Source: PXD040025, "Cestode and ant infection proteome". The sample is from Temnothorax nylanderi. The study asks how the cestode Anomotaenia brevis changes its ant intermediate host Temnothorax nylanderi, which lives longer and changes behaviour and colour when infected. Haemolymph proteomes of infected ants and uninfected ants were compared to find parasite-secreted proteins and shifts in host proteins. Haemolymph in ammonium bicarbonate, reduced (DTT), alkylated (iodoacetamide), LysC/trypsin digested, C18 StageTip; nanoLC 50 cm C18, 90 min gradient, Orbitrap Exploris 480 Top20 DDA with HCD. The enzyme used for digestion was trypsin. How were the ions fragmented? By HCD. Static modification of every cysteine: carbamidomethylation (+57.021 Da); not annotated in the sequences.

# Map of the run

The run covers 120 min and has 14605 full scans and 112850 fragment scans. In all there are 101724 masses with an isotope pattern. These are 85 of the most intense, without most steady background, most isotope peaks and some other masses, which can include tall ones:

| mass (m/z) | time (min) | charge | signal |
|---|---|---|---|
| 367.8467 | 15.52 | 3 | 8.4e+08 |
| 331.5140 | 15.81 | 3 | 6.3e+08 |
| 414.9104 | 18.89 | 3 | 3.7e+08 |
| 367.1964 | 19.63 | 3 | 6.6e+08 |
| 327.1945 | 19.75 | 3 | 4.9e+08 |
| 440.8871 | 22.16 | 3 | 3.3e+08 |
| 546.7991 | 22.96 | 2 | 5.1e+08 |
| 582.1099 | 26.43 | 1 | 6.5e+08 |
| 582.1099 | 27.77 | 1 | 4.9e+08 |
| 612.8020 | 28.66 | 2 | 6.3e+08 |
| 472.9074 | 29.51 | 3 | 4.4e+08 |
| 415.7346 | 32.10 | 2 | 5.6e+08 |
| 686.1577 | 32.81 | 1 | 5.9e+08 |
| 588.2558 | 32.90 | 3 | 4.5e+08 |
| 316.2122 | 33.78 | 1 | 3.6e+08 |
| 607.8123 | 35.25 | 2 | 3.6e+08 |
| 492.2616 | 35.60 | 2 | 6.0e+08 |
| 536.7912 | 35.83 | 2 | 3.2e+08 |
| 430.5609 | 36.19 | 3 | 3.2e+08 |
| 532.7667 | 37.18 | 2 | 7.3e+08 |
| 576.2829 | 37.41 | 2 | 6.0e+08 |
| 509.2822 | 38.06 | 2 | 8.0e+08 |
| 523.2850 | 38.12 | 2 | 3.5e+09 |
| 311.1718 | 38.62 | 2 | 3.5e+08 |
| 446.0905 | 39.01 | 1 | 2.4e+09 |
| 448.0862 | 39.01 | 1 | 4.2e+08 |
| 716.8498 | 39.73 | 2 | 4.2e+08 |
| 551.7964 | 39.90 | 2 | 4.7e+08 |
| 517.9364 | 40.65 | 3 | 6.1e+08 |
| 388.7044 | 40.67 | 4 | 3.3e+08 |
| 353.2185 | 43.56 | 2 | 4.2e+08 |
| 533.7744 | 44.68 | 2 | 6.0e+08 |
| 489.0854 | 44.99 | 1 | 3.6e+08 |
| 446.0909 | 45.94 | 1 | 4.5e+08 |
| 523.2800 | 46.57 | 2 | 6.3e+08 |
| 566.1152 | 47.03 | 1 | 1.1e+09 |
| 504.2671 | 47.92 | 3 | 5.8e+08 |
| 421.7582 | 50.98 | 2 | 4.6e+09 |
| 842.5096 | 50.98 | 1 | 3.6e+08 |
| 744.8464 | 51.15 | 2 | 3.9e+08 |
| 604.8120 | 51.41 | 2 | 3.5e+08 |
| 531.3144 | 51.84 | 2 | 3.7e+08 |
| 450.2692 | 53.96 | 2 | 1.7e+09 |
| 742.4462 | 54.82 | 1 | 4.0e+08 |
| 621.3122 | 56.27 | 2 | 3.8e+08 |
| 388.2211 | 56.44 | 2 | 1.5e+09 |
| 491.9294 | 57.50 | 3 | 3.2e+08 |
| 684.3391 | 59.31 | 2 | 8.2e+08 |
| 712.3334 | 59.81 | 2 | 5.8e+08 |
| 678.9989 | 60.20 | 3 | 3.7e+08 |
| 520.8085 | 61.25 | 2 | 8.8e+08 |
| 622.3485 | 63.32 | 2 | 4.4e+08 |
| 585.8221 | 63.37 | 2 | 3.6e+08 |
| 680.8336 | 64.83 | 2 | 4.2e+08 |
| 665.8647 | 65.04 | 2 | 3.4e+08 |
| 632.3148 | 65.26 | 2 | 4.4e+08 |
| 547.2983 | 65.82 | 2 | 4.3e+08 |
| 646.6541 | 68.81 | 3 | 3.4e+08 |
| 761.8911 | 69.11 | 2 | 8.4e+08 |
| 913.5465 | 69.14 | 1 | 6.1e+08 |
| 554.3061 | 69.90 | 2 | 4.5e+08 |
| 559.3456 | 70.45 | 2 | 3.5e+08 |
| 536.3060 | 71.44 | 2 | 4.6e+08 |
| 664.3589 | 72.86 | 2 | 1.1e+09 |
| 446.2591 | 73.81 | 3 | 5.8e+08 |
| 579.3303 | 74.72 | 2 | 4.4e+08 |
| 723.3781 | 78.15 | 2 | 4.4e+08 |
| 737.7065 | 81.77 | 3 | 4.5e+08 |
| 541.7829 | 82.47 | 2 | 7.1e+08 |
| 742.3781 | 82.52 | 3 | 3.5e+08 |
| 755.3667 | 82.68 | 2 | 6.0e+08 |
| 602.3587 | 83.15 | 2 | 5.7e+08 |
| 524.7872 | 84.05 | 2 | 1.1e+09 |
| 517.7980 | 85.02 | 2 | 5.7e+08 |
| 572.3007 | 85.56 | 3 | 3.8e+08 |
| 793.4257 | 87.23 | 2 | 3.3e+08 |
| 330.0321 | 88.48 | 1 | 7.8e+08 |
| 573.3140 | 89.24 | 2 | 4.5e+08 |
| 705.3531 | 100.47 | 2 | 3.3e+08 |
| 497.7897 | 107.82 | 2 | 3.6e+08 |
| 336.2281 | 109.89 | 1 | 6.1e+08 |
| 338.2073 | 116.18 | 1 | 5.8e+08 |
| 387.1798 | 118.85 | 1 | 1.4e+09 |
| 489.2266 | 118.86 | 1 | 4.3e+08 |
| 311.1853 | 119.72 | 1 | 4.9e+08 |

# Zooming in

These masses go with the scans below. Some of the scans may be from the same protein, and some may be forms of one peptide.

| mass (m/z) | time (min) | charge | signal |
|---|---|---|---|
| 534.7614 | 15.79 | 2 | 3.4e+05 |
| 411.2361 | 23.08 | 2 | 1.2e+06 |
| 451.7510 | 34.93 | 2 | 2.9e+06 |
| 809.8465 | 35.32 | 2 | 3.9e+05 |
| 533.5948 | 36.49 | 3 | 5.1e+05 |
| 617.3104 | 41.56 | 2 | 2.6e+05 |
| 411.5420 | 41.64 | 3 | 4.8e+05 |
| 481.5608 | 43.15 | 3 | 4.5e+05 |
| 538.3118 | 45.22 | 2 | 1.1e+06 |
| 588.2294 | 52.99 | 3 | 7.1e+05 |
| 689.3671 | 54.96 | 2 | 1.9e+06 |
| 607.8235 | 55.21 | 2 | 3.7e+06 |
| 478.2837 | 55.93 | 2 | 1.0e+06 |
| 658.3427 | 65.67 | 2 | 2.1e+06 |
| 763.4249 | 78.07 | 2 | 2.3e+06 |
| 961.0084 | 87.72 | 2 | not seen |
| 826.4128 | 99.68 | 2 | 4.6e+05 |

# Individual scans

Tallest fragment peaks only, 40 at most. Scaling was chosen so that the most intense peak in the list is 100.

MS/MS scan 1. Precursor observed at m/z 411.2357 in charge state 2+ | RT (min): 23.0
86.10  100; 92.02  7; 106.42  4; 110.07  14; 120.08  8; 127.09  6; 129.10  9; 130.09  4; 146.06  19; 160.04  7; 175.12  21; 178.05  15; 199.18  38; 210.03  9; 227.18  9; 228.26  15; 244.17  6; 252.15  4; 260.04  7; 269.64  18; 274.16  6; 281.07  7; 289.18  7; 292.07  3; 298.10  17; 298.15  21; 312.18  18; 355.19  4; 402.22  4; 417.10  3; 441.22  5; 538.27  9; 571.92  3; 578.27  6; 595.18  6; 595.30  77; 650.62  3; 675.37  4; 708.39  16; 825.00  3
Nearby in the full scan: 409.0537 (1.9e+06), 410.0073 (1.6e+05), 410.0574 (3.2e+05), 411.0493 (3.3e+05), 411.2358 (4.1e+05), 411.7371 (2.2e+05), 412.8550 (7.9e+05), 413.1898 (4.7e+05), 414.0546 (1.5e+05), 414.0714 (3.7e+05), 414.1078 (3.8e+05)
Assigned peaks:
| m/z | ion |
|---|---|
| 175.12 | y1 |
| 312.18 | y2 |
| 441.22 | y3 |
| 538.27 | y4 |
| 269.64 | y4(2+) |
| 595.30 | y5 |
| 298.15 | y5(2+) |
| 708.39 | y6 |
| 227.18 | b2 |
| 578.27 | y5-NH3 |
| 199.18 | a2 |
| 86.10 | imm. L/I |
| 110.07 | imm. H |
Suggested sequence: LLGPEHR (prob. 99%)
Protein: Uncharacterized protein LOC112452450 (LOC112452450, A0A6J1PFY4, Temnothorax curvispinosus)

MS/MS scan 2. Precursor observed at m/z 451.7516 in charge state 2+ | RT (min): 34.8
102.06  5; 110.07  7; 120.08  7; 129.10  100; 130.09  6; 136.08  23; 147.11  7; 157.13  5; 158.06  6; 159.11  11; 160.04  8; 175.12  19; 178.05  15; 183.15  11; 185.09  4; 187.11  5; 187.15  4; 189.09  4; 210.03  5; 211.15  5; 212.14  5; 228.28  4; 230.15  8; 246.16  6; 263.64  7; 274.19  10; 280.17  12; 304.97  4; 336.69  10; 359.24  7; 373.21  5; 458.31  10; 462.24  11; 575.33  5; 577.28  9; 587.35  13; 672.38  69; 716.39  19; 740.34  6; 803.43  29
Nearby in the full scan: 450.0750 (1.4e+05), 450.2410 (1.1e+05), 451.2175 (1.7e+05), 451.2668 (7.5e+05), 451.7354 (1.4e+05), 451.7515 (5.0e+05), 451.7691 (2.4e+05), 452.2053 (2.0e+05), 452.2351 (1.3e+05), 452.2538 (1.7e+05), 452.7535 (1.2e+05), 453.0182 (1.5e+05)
Assigned peaks:
| m/z | ion |
|---|---|
| 175.12 | y1 |
| 246.16 | y2 |
| 359.24 | y3 |
| 458.31 | y4 |
| 587.35 | y5 |
| 716.39 | y6 |
| 803.43 | y7 |
| 187.11 | b2 |
| 159.11 | a2 |
| 102.06 | imm. E |
Suggested sequence: VSEEVIAR (prob. 99%)
Protein: Very-long-chain 3-oxoacyl-CoA reductase (LOC112458904, A0A6J1QCM7, Temnothorax curvispinosus)

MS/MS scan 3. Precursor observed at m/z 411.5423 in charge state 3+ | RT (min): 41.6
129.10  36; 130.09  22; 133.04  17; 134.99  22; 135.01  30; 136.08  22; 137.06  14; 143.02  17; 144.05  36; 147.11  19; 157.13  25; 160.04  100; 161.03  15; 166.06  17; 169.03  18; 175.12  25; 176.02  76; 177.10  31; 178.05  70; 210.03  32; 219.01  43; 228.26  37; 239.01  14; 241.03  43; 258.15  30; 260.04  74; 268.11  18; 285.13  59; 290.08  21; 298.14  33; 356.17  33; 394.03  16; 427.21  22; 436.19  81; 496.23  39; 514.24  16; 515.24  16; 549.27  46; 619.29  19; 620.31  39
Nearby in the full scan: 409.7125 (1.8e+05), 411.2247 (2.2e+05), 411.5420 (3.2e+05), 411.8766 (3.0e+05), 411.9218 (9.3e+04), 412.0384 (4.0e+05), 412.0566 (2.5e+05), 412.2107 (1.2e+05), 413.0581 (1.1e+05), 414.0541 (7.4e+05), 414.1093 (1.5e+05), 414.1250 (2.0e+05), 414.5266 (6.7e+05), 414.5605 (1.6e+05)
Assigned peaks:
| m/z | ion |
|---|---|
| 147.11 | y1 |
| 436.19 | y3 |
| 549.27 | y4 |
| 620.31 | y5 |
| 285.13 | b2 |
| 356.17 | b3 |
| 427.21 | b4 |
| 514.24 | b5 |
| 129.10 | y1-H2O |
| 130.09 | y1-NH3 |
| 258.15 | y2-H2O |
| 496.23 | b5-H2O |
| 133.04 | imm. C(cam) |
Suggested sequence: FHAASVAICEK (prob. 99%)
Protein: Uncharacterized protein LOC112452450 (LOC112452450, A0A6J1PFY4, Temnothorax curvispinosus)

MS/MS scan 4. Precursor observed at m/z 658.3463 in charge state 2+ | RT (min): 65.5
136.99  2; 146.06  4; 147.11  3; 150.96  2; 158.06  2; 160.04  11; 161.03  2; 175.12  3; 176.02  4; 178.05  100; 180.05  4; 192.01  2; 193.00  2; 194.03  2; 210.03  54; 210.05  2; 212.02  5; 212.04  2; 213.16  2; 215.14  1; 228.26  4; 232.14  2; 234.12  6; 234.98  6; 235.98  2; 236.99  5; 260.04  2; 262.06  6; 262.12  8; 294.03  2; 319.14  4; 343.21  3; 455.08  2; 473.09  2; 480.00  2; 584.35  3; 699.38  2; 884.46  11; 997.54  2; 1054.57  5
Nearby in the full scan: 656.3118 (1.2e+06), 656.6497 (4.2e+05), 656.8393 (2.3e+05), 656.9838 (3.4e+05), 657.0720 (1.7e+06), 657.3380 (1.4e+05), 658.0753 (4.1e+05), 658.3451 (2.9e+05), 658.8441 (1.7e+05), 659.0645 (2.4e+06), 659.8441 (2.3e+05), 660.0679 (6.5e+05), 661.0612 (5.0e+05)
Assigned peaks:
| m/z | ion |
|---|---|
| 175.12 | y1 |
| 343.21 | y3 |
| 584.35 | y5 |
| 699.38 | y6 |
| 884.46 | y8 |
| 997.54 | y9 |
| 1054.57 | y10 |
| 262.12 | b2 |
| 319.14 | b3 |
| 234.12 | a2 |
Suggested sequence: NFGIGQDIQPAR (prob. 90%)
Protein: 60S ribosomal protein L7a (LOC112466688, A0A6J1RD17, Temnothorax curvispinosus)

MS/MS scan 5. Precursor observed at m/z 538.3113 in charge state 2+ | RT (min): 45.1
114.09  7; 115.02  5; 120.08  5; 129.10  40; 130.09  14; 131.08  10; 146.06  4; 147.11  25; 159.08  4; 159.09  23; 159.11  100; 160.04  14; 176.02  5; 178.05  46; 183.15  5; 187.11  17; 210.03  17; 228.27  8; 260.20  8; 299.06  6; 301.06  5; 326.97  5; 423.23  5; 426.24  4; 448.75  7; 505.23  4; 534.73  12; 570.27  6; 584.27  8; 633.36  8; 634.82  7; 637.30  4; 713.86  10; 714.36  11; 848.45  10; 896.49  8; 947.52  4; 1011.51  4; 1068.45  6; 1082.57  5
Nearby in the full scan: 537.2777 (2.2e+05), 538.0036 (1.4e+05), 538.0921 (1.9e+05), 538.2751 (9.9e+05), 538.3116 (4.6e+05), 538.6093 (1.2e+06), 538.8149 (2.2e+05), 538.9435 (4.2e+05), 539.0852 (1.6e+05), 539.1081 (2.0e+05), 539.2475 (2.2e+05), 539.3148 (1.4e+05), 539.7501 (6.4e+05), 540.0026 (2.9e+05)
Assigned peaks:
| m/z | ion |
|---|---|
| 147.11 | y1 |
| 423.23 | y3 |
| 633.36 | y5 |
| 848.45 | y7 |
| 947.52 | y8 |
| 129.10 | y1-H2O |
| 130.09 | y1-NH3 |
| 426.24 | b4-NH3 |
| 120.08 | imm. F |
Suggested sequence: KVTNPLFEK (prob. 99%)
Protein: 60S ribosomal protein L7a (LOC112466688, A0A6J1RD17, Temnothorax curvispinosus)

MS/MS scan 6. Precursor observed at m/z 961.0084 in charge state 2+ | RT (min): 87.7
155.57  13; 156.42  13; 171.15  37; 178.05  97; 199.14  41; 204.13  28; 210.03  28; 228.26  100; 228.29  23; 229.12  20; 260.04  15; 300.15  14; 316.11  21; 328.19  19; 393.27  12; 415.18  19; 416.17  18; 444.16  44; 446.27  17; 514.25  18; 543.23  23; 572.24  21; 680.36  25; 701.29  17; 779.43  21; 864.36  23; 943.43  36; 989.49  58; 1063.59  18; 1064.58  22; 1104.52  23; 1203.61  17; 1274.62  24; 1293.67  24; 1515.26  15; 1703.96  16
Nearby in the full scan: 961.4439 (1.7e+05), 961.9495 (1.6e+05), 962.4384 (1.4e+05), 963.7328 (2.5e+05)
Assigned peaks:
| m/z | ion |
|---|---|
| 204.13 | y2 |
| 446.27 | y4 |
| 680.36 | y6 |
| 779.43 | y7 |
| 1063.59 | y10 |
| 1293.67 | y12 |
| 199.14 | b2 |
| 328.19 | b3 |
| 514.25 | b5 |
| 171.15 | a2 |
| 300.15 | internal VEA |
| 316.11 | internal EAD |
| 415.18 | internal VEAD |
Suggested sequence: VVEADLTEGQVVYAEIGK at M+1 (prob. 99%)
Protein: Very-long-chain 3-oxoacyl-CoA reductase (LOC112458904, A0A6J1QCM7, Temnothorax curvispinosus)

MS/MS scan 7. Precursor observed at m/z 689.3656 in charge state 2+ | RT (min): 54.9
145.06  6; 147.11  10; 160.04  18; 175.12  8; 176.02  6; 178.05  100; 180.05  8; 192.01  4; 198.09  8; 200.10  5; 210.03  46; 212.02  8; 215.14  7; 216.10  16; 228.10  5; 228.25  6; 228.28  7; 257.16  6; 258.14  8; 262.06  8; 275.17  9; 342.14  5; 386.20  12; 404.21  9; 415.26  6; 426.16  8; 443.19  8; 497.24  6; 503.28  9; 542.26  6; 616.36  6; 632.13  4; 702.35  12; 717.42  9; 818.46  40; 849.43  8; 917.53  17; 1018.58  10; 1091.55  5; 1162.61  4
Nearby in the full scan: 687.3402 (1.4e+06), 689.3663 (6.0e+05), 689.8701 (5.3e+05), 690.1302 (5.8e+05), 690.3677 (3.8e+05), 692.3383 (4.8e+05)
Assigned peaks:
| m/z | ion |
|---|---|
| 147.11 | y1 |
| 275.17 | y2 |
| 404.21 | y3 |
| 503.28 | y4 |
| 616.36 | y5 |
| 717.42 | y6 |
| 818.46 | y7 |
| 917.53 | y8 |
| 1018.58 | y9 |
| 145.06 | b2 |
| 257.16 | y2-H2O |
| 258.14 | y2-NH3 |
| 386.20 | y3-H2O |
| 228.10 | b3-H2O |
| 342.14 | b4-H2O |
| 443.19 | b5-H2O |
| 542.26 | b6-H2O |
| 415.26 | internal VTTL |
Suggested sequence: SGTNTVTTLVEQK (prob. 99%)
Protein: 60S ribosomal protein L7a (LOC112466688, A0A6J1RD17, Temnothorax curvispinosus)

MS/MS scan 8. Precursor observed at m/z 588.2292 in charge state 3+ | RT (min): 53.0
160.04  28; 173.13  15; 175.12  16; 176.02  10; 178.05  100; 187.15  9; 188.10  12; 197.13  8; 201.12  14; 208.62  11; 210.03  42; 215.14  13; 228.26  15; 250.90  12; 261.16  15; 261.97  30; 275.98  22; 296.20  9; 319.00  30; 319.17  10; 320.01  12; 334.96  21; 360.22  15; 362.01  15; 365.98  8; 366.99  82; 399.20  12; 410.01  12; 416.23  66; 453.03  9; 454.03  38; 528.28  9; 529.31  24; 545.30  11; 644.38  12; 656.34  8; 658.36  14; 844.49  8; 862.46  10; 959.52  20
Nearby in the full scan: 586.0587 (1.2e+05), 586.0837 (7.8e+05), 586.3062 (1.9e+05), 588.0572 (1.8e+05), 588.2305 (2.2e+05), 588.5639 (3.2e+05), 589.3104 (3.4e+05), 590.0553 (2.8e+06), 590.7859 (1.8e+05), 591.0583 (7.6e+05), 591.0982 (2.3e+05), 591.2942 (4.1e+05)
Assigned peaks: none made
Suggested sequence: not identified

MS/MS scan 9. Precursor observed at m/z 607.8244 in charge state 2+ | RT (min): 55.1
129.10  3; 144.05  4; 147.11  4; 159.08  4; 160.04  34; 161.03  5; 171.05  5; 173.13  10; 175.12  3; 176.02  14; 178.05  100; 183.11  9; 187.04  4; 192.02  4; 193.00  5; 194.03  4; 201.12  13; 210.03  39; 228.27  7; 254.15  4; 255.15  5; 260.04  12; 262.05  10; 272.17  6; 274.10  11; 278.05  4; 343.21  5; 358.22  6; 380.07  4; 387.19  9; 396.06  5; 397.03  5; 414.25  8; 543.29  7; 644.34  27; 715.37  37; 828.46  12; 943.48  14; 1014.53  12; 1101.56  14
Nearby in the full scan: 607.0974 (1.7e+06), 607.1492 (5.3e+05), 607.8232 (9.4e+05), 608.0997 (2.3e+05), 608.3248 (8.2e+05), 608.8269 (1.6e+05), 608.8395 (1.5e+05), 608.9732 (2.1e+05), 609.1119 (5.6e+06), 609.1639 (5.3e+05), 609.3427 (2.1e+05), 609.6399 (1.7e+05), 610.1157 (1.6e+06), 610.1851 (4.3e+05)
Assigned peaks:
| m/z | ion |
|---|---|
| 175.12 | y1 |
| 272.17 | y2 |
| 343.21 | y3 |
| 414.25 | y4 |
| 543.29 | y5 |
| 644.34 | y6 |
| 715.37 | y7 |
| 828.46 | y8 |
| 1014.53 | y10 |
| 1101.56 | y11 |
| 201.12 | b2 |
| 387.19 | b4 |
| 943.48 | b10 |
| 255.15 | y2-NH3 |
| 183.11 | b2-H2O |
| 254.15 | b3-H2O |
| 173.13 | a2 |
| 159.08 | internal SA |
| 274.10 | internal SAD |
Suggested sequence: LSADLATEAAPR (prob. 99%)
Protein: Very-long-chain 3-oxoacyl-CoA reductase (LOC112458904, A0A6J1QCM7, Temnothorax curvispinosus)

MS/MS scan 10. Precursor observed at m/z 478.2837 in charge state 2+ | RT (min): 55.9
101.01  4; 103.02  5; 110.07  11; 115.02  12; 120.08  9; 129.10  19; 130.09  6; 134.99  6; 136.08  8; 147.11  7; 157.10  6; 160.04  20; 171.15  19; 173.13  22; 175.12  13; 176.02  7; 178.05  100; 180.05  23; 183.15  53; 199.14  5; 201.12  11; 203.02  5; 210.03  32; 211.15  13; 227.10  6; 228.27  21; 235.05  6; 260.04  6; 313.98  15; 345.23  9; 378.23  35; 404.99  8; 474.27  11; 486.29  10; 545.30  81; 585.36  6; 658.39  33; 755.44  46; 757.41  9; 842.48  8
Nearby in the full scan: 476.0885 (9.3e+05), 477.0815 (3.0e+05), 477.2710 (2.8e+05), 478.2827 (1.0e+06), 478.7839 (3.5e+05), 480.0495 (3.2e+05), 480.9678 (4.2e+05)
Assigned peaks:
| m/z | ion |
|---|---|
| 175.12 | y1 |
| 345.23 | y3 |
| 474.27 | y4 |
| 545.30 | y5 |
| 658.39 | y6 |
| 755.44 | y7 |
| 378.23 | y7(2+) |
| 842.48 | y8 |
| 201.12 | b2 |
| 173.13 | a2 |
Suggested sequence: ISPIAEGIR (prob. 99%)
Protein: Uncharacterized protein LOC112452450 (LOC112452450, A0A6J1PFY4, Temnothorax curvispinosus)

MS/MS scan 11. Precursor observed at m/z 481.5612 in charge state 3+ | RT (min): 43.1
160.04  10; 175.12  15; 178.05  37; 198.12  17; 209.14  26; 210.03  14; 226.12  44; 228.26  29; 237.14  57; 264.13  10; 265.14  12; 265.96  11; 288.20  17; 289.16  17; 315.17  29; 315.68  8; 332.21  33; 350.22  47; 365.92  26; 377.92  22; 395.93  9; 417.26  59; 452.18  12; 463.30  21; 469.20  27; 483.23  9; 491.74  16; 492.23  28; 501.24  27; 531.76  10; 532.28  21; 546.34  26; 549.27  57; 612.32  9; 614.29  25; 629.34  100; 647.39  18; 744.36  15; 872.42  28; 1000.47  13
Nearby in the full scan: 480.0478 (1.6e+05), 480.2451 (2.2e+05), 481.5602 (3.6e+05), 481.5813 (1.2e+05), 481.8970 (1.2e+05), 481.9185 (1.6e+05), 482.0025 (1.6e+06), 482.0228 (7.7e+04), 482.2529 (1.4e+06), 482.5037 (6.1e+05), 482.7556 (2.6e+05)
Assigned peaks:
| m/z | ion |
|---|---|
| 175.12 | y1 |
| 288.20 | y2 |
| 532.28 | y4 |
| 614.29 | y9(2+) |
Suggested sequence: TNFNDRYDEIR (prob. 90%)
Protein: 60S ribosomal protein L7a (LOC112466688, A0A6J1RD17, Temnothorax curvispinosus)

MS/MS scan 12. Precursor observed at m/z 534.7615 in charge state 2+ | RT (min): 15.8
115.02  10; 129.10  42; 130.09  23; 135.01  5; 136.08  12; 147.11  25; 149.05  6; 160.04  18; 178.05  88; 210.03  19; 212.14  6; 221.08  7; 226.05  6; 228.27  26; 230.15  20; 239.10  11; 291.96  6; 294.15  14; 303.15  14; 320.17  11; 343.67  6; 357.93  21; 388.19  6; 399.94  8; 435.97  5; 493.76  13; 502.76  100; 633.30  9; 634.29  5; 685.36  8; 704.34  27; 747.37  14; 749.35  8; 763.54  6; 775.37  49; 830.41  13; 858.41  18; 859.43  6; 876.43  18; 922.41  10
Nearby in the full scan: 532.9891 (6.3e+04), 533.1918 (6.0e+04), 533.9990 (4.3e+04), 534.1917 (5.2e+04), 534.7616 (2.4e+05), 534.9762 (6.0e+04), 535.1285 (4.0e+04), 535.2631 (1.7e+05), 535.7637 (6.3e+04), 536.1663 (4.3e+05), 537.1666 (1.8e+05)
Assigned peaks:
| m/z | ion |
|---|---|
| 147.11 | y1 |
| 294.15 | y2 |
| 749.35 | y7 |
| 320.17 | b2 |
| 633.30 | b5 |
| 704.34 | b6 |
| 775.37 | b7 |
| 388.19 | b7(2+) |
| 922.41 | b8 |
| 129.10 | y1-H2O |
| 130.09 | y1-NH3 |
| 230.15 | y2-CH4SO |
| 634.29 | y6-H2O |
| 685.36 | y7-CH4SO |
| 303.15 | b2-NH3 |
| 343.67 | b6-H2O(2+) |
| 858.41 | b8-CH4SO |
| 502.76 | prec-CH4SO(2+) |
| 136.08 | imm. Y |
Suggested sequence: YRPESAAM[Oxidation]K (prob. 99%)
Protein: 60S ribosomal protein L7a (LOC112466688, A0A6J1RD17, Temnothorax curvispinosus)

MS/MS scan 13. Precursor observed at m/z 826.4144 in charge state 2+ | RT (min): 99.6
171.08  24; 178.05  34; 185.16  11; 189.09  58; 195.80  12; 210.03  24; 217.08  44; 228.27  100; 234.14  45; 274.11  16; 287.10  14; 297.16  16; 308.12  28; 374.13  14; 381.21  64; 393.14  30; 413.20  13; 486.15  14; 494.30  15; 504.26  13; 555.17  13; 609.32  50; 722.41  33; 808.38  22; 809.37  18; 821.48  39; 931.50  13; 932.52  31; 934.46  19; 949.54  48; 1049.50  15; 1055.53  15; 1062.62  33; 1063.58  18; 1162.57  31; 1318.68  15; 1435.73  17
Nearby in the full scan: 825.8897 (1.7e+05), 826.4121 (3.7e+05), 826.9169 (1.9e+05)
Assigned peaks:
| m/z | ion |
|---|---|
| 234.14 | y2 |
| 381.21 | y3 |
| 494.30 | y4 |
| 609.32 | y5 |
| 722.41 | y6 |
| 821.48 | y7 |
| 949.54 | y8 |
| 1062.62 | y9 |
| 1435.73 | y13 |
| 217.08 | b2 |
| 274.11 | b3 |
| 932.52 | y8-NH3 |
| 486.15 | b5-NH3 |
| 189.09 | a2 |
| 287.10 | internal GDN |
| 374.13 | internal GDNS |
Suggested sequence: SEGDNSIQVIDIFSK (prob. 99%)
Protein: Uncharacterized protein LOC112452450 (LOC112452450, A0A6J1PFY4, Temnothorax curvispinosus)

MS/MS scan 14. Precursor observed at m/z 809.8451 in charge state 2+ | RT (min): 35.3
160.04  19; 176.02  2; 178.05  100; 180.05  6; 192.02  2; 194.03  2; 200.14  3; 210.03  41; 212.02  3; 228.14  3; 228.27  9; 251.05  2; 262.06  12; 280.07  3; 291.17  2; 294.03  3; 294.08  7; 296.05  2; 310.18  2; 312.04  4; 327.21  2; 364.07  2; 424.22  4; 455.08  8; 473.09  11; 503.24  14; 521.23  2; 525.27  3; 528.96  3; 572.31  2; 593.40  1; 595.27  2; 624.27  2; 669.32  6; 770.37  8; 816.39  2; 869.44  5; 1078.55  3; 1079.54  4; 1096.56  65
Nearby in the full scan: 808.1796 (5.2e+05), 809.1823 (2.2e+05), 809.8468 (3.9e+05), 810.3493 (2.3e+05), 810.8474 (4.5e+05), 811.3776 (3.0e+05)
Assigned peaks: none made
Suggested sequence: no reliable match

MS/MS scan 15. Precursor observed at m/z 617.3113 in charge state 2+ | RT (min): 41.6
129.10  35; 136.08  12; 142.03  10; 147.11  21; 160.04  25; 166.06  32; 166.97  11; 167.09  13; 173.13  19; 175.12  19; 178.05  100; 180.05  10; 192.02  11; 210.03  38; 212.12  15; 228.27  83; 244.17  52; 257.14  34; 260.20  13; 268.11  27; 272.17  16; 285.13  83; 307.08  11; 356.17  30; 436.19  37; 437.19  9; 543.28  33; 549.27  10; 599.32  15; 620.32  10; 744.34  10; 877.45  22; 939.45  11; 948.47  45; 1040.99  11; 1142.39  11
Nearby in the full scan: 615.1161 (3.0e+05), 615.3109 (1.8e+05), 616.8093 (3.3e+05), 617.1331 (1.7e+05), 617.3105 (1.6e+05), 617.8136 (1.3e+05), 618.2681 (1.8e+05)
Assigned peaks:
| m/z | ion |
|---|---|
| 147.11 | y1 |
| 436.19 | y3 |
| 549.27 | y4 |
| 620.32 | y5 |
| 877.45 | y8 |
| 948.47 | y9 |
| 543.28 | y10(2+) |
| 285.13 | b2 |
| 356.17 | b3 |
| 129.10 | y1-H2O |
| 939.45 | b9-H2O |
| 257.14 | a2 |
Suggested sequence: FHAASVAICEK at M+1 (prob. 99%)
Protein: Uncharacterized protein LOC112452450 (LOC112452450, A0A6J1PFY4, Temnothorax curvispinosus)

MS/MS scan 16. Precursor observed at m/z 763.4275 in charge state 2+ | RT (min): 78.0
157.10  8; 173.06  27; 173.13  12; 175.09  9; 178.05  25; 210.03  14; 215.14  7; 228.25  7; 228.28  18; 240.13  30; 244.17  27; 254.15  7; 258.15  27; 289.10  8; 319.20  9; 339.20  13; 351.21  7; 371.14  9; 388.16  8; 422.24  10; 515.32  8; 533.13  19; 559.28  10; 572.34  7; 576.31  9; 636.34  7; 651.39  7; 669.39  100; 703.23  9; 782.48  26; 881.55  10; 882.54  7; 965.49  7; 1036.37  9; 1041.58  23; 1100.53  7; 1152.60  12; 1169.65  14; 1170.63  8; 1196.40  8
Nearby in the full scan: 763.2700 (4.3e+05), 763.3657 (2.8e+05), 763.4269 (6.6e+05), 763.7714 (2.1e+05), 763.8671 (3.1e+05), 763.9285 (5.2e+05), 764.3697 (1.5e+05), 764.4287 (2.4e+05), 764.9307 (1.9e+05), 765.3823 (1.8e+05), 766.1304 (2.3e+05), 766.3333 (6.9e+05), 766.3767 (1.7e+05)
Assigned peaks:
| m/z | ion |
|---|---|
| 319.20 | y3 |
| 515.32 | y5 |
| 572.34 | y6 |
| 669.39 | y7 |
| 782.48 | y8 |
| 881.55 | y9 |
| 1041.58 | y10 |
| 1169.65 | y11 |
| 157.10 | b2 |
| 258.15 | b3 |
| 651.39 | y7-H2O |
| 1152.60 | y11-NH3 |
| 576.31 | y11-H2O(2+) |
| 240.13 | b3-H2O |
| 339.20 | b4-H2O |
| 254.15 | internal GPV |
| 289.10 | internal QC |
| 351.21 | internal PGPV |
| 388.16 | internal VQC |
| 422.24 | internal PGPVA |
Suggested sequence: GVTVQCVLPGPVATK (prob. 99%)
Protein: Very-long-chain 3-oxoacyl-CoA reductase (LOC112458904, A0A6J1QCM7, Temnothorax curvispinosus)

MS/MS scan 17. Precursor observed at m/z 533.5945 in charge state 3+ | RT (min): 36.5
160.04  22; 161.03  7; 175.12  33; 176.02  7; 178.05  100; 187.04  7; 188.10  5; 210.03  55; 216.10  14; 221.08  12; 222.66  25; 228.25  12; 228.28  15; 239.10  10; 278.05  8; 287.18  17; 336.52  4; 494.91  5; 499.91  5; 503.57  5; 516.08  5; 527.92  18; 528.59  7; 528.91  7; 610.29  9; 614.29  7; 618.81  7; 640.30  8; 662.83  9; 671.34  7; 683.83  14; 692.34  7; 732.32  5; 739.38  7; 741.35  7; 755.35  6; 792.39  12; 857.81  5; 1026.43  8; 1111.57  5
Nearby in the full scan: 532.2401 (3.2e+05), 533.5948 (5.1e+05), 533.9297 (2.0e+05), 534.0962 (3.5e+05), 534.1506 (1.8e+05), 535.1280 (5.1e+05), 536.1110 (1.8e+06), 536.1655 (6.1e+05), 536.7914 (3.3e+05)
Assigned peaks:
| m/z | ion |
|---|---|
| 175.12 | y1 |
| 222.66 | y3(2+) |
| 287.18 | y4(2+) |
| 618.81 | y9(2+) |
| 692.34 | y10(2+) |
| 499.91 | y11(3+) |
| 216.10 | b2 |
| 1026.43 | b8 |
| 671.34 | y5-NH3 |
| 610.29 | y9-NH3(2+) |
| 683.83 | y10-NH3(2+) |
| 188.10 | a2 |
| 527.92 | prec-NH3(3+) |
Suggested sequence: TNFNDRYDEIRR (prob. 90%)
Protein: 60S ribosomal protein L7a (LOC112466688, A0A6J1RD17, Temnothorax curvispinosus)

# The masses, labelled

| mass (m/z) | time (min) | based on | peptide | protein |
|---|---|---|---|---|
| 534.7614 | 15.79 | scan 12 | YRPESAAM[Oxidation]K | 60S ribosomal protein L7a (A0A6J1RD17) |
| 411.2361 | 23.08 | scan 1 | LLGPEHR | Uncharacterized protein LOC112452450 (A0A6J1PFY4) |
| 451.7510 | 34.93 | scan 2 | VSEEVIAR | Very-long-chain 3-oxoacyl-CoA reductase (A0A6J1QCM7) |
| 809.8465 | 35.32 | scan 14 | unknown | - |
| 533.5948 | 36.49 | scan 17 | TNFNDRYDEIRR | 60S ribosomal protein L7a (A0A6J1RD17) |
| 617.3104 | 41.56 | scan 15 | FHAASVAICEK at M+1 | Uncharacterized protein LOC112452450 (A0A6J1PFY4) |
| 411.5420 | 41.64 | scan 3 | FHAASVAICEK | Uncharacterized protein LOC112452450 (A0A6J1PFY4) |
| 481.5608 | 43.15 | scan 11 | TNFNDRYDEIR | 60S ribosomal protein L7a (A0A6J1RD17) |
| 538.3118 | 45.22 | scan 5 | KVTNPLFEK | 60S ribosomal protein L7a (A0A6J1RD17) |
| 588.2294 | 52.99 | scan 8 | unknown | - |
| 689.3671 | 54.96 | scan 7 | SGTNTVTTLVEQK | 60S ribosomal protein L7a (A0A6J1RD17) |
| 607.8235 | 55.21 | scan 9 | LSADLATEAAPR | Very-long-chain 3-oxoacyl-CoA reductase (A0A6J1QCM7) |
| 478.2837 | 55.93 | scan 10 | ISPIAEGIR | Uncharacterized protein LOC112452450 (A0A6J1PFY4) |
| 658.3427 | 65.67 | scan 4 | NFGIGQDIQPAR | 60S ribosomal protein L7a (A0A6J1RD17) |
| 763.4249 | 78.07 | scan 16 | GVTVQCVLPGPVATK | Very-long-chain 3-oxoacyl-CoA reductase (A0A6J1QCM7) |
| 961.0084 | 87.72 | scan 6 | VVEADLTEGQVVYAEIGK at M+1 | Very-long-chain 3-oxoacyl-CoA reductase (A0A6J1QCM7) |
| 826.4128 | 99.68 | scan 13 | SEGDNSIQVIDIFSK | Uncharacterized protein LOC112452450 (A0A6J1PFY4) |

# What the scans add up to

- Scans 1, 3, 10, 13 and 15: 4 peptides of Uncharacterized protein LOC112452450 (LOC112452450, A0A6J1PFY4, Temnothorax curvispinosus). These scans cover residues 21-35, 74-82, 109-115 and 165-175 of its 406 residues.
- Scans 2, 6, 9 and 16: 4 peptides of Very-long-chain 3-oxoacyl-CoA reductase (LOC112458904, A0A6J1QCM7, Temnothorax curvispinosus). These scans cover residues 102-119, 146-153 and 209-235 of its 324 residues.
- Scans 4, 5, 7, 11, 12 and 17: 6 peptides of 60S ribosomal protein L7a (LOC112466688, A0A6J1RD17, Temnothorax curvispinosus). These scans cover residues 28-36, 40-51, 104-112, 140-152 and 226-237 of its 268 residues.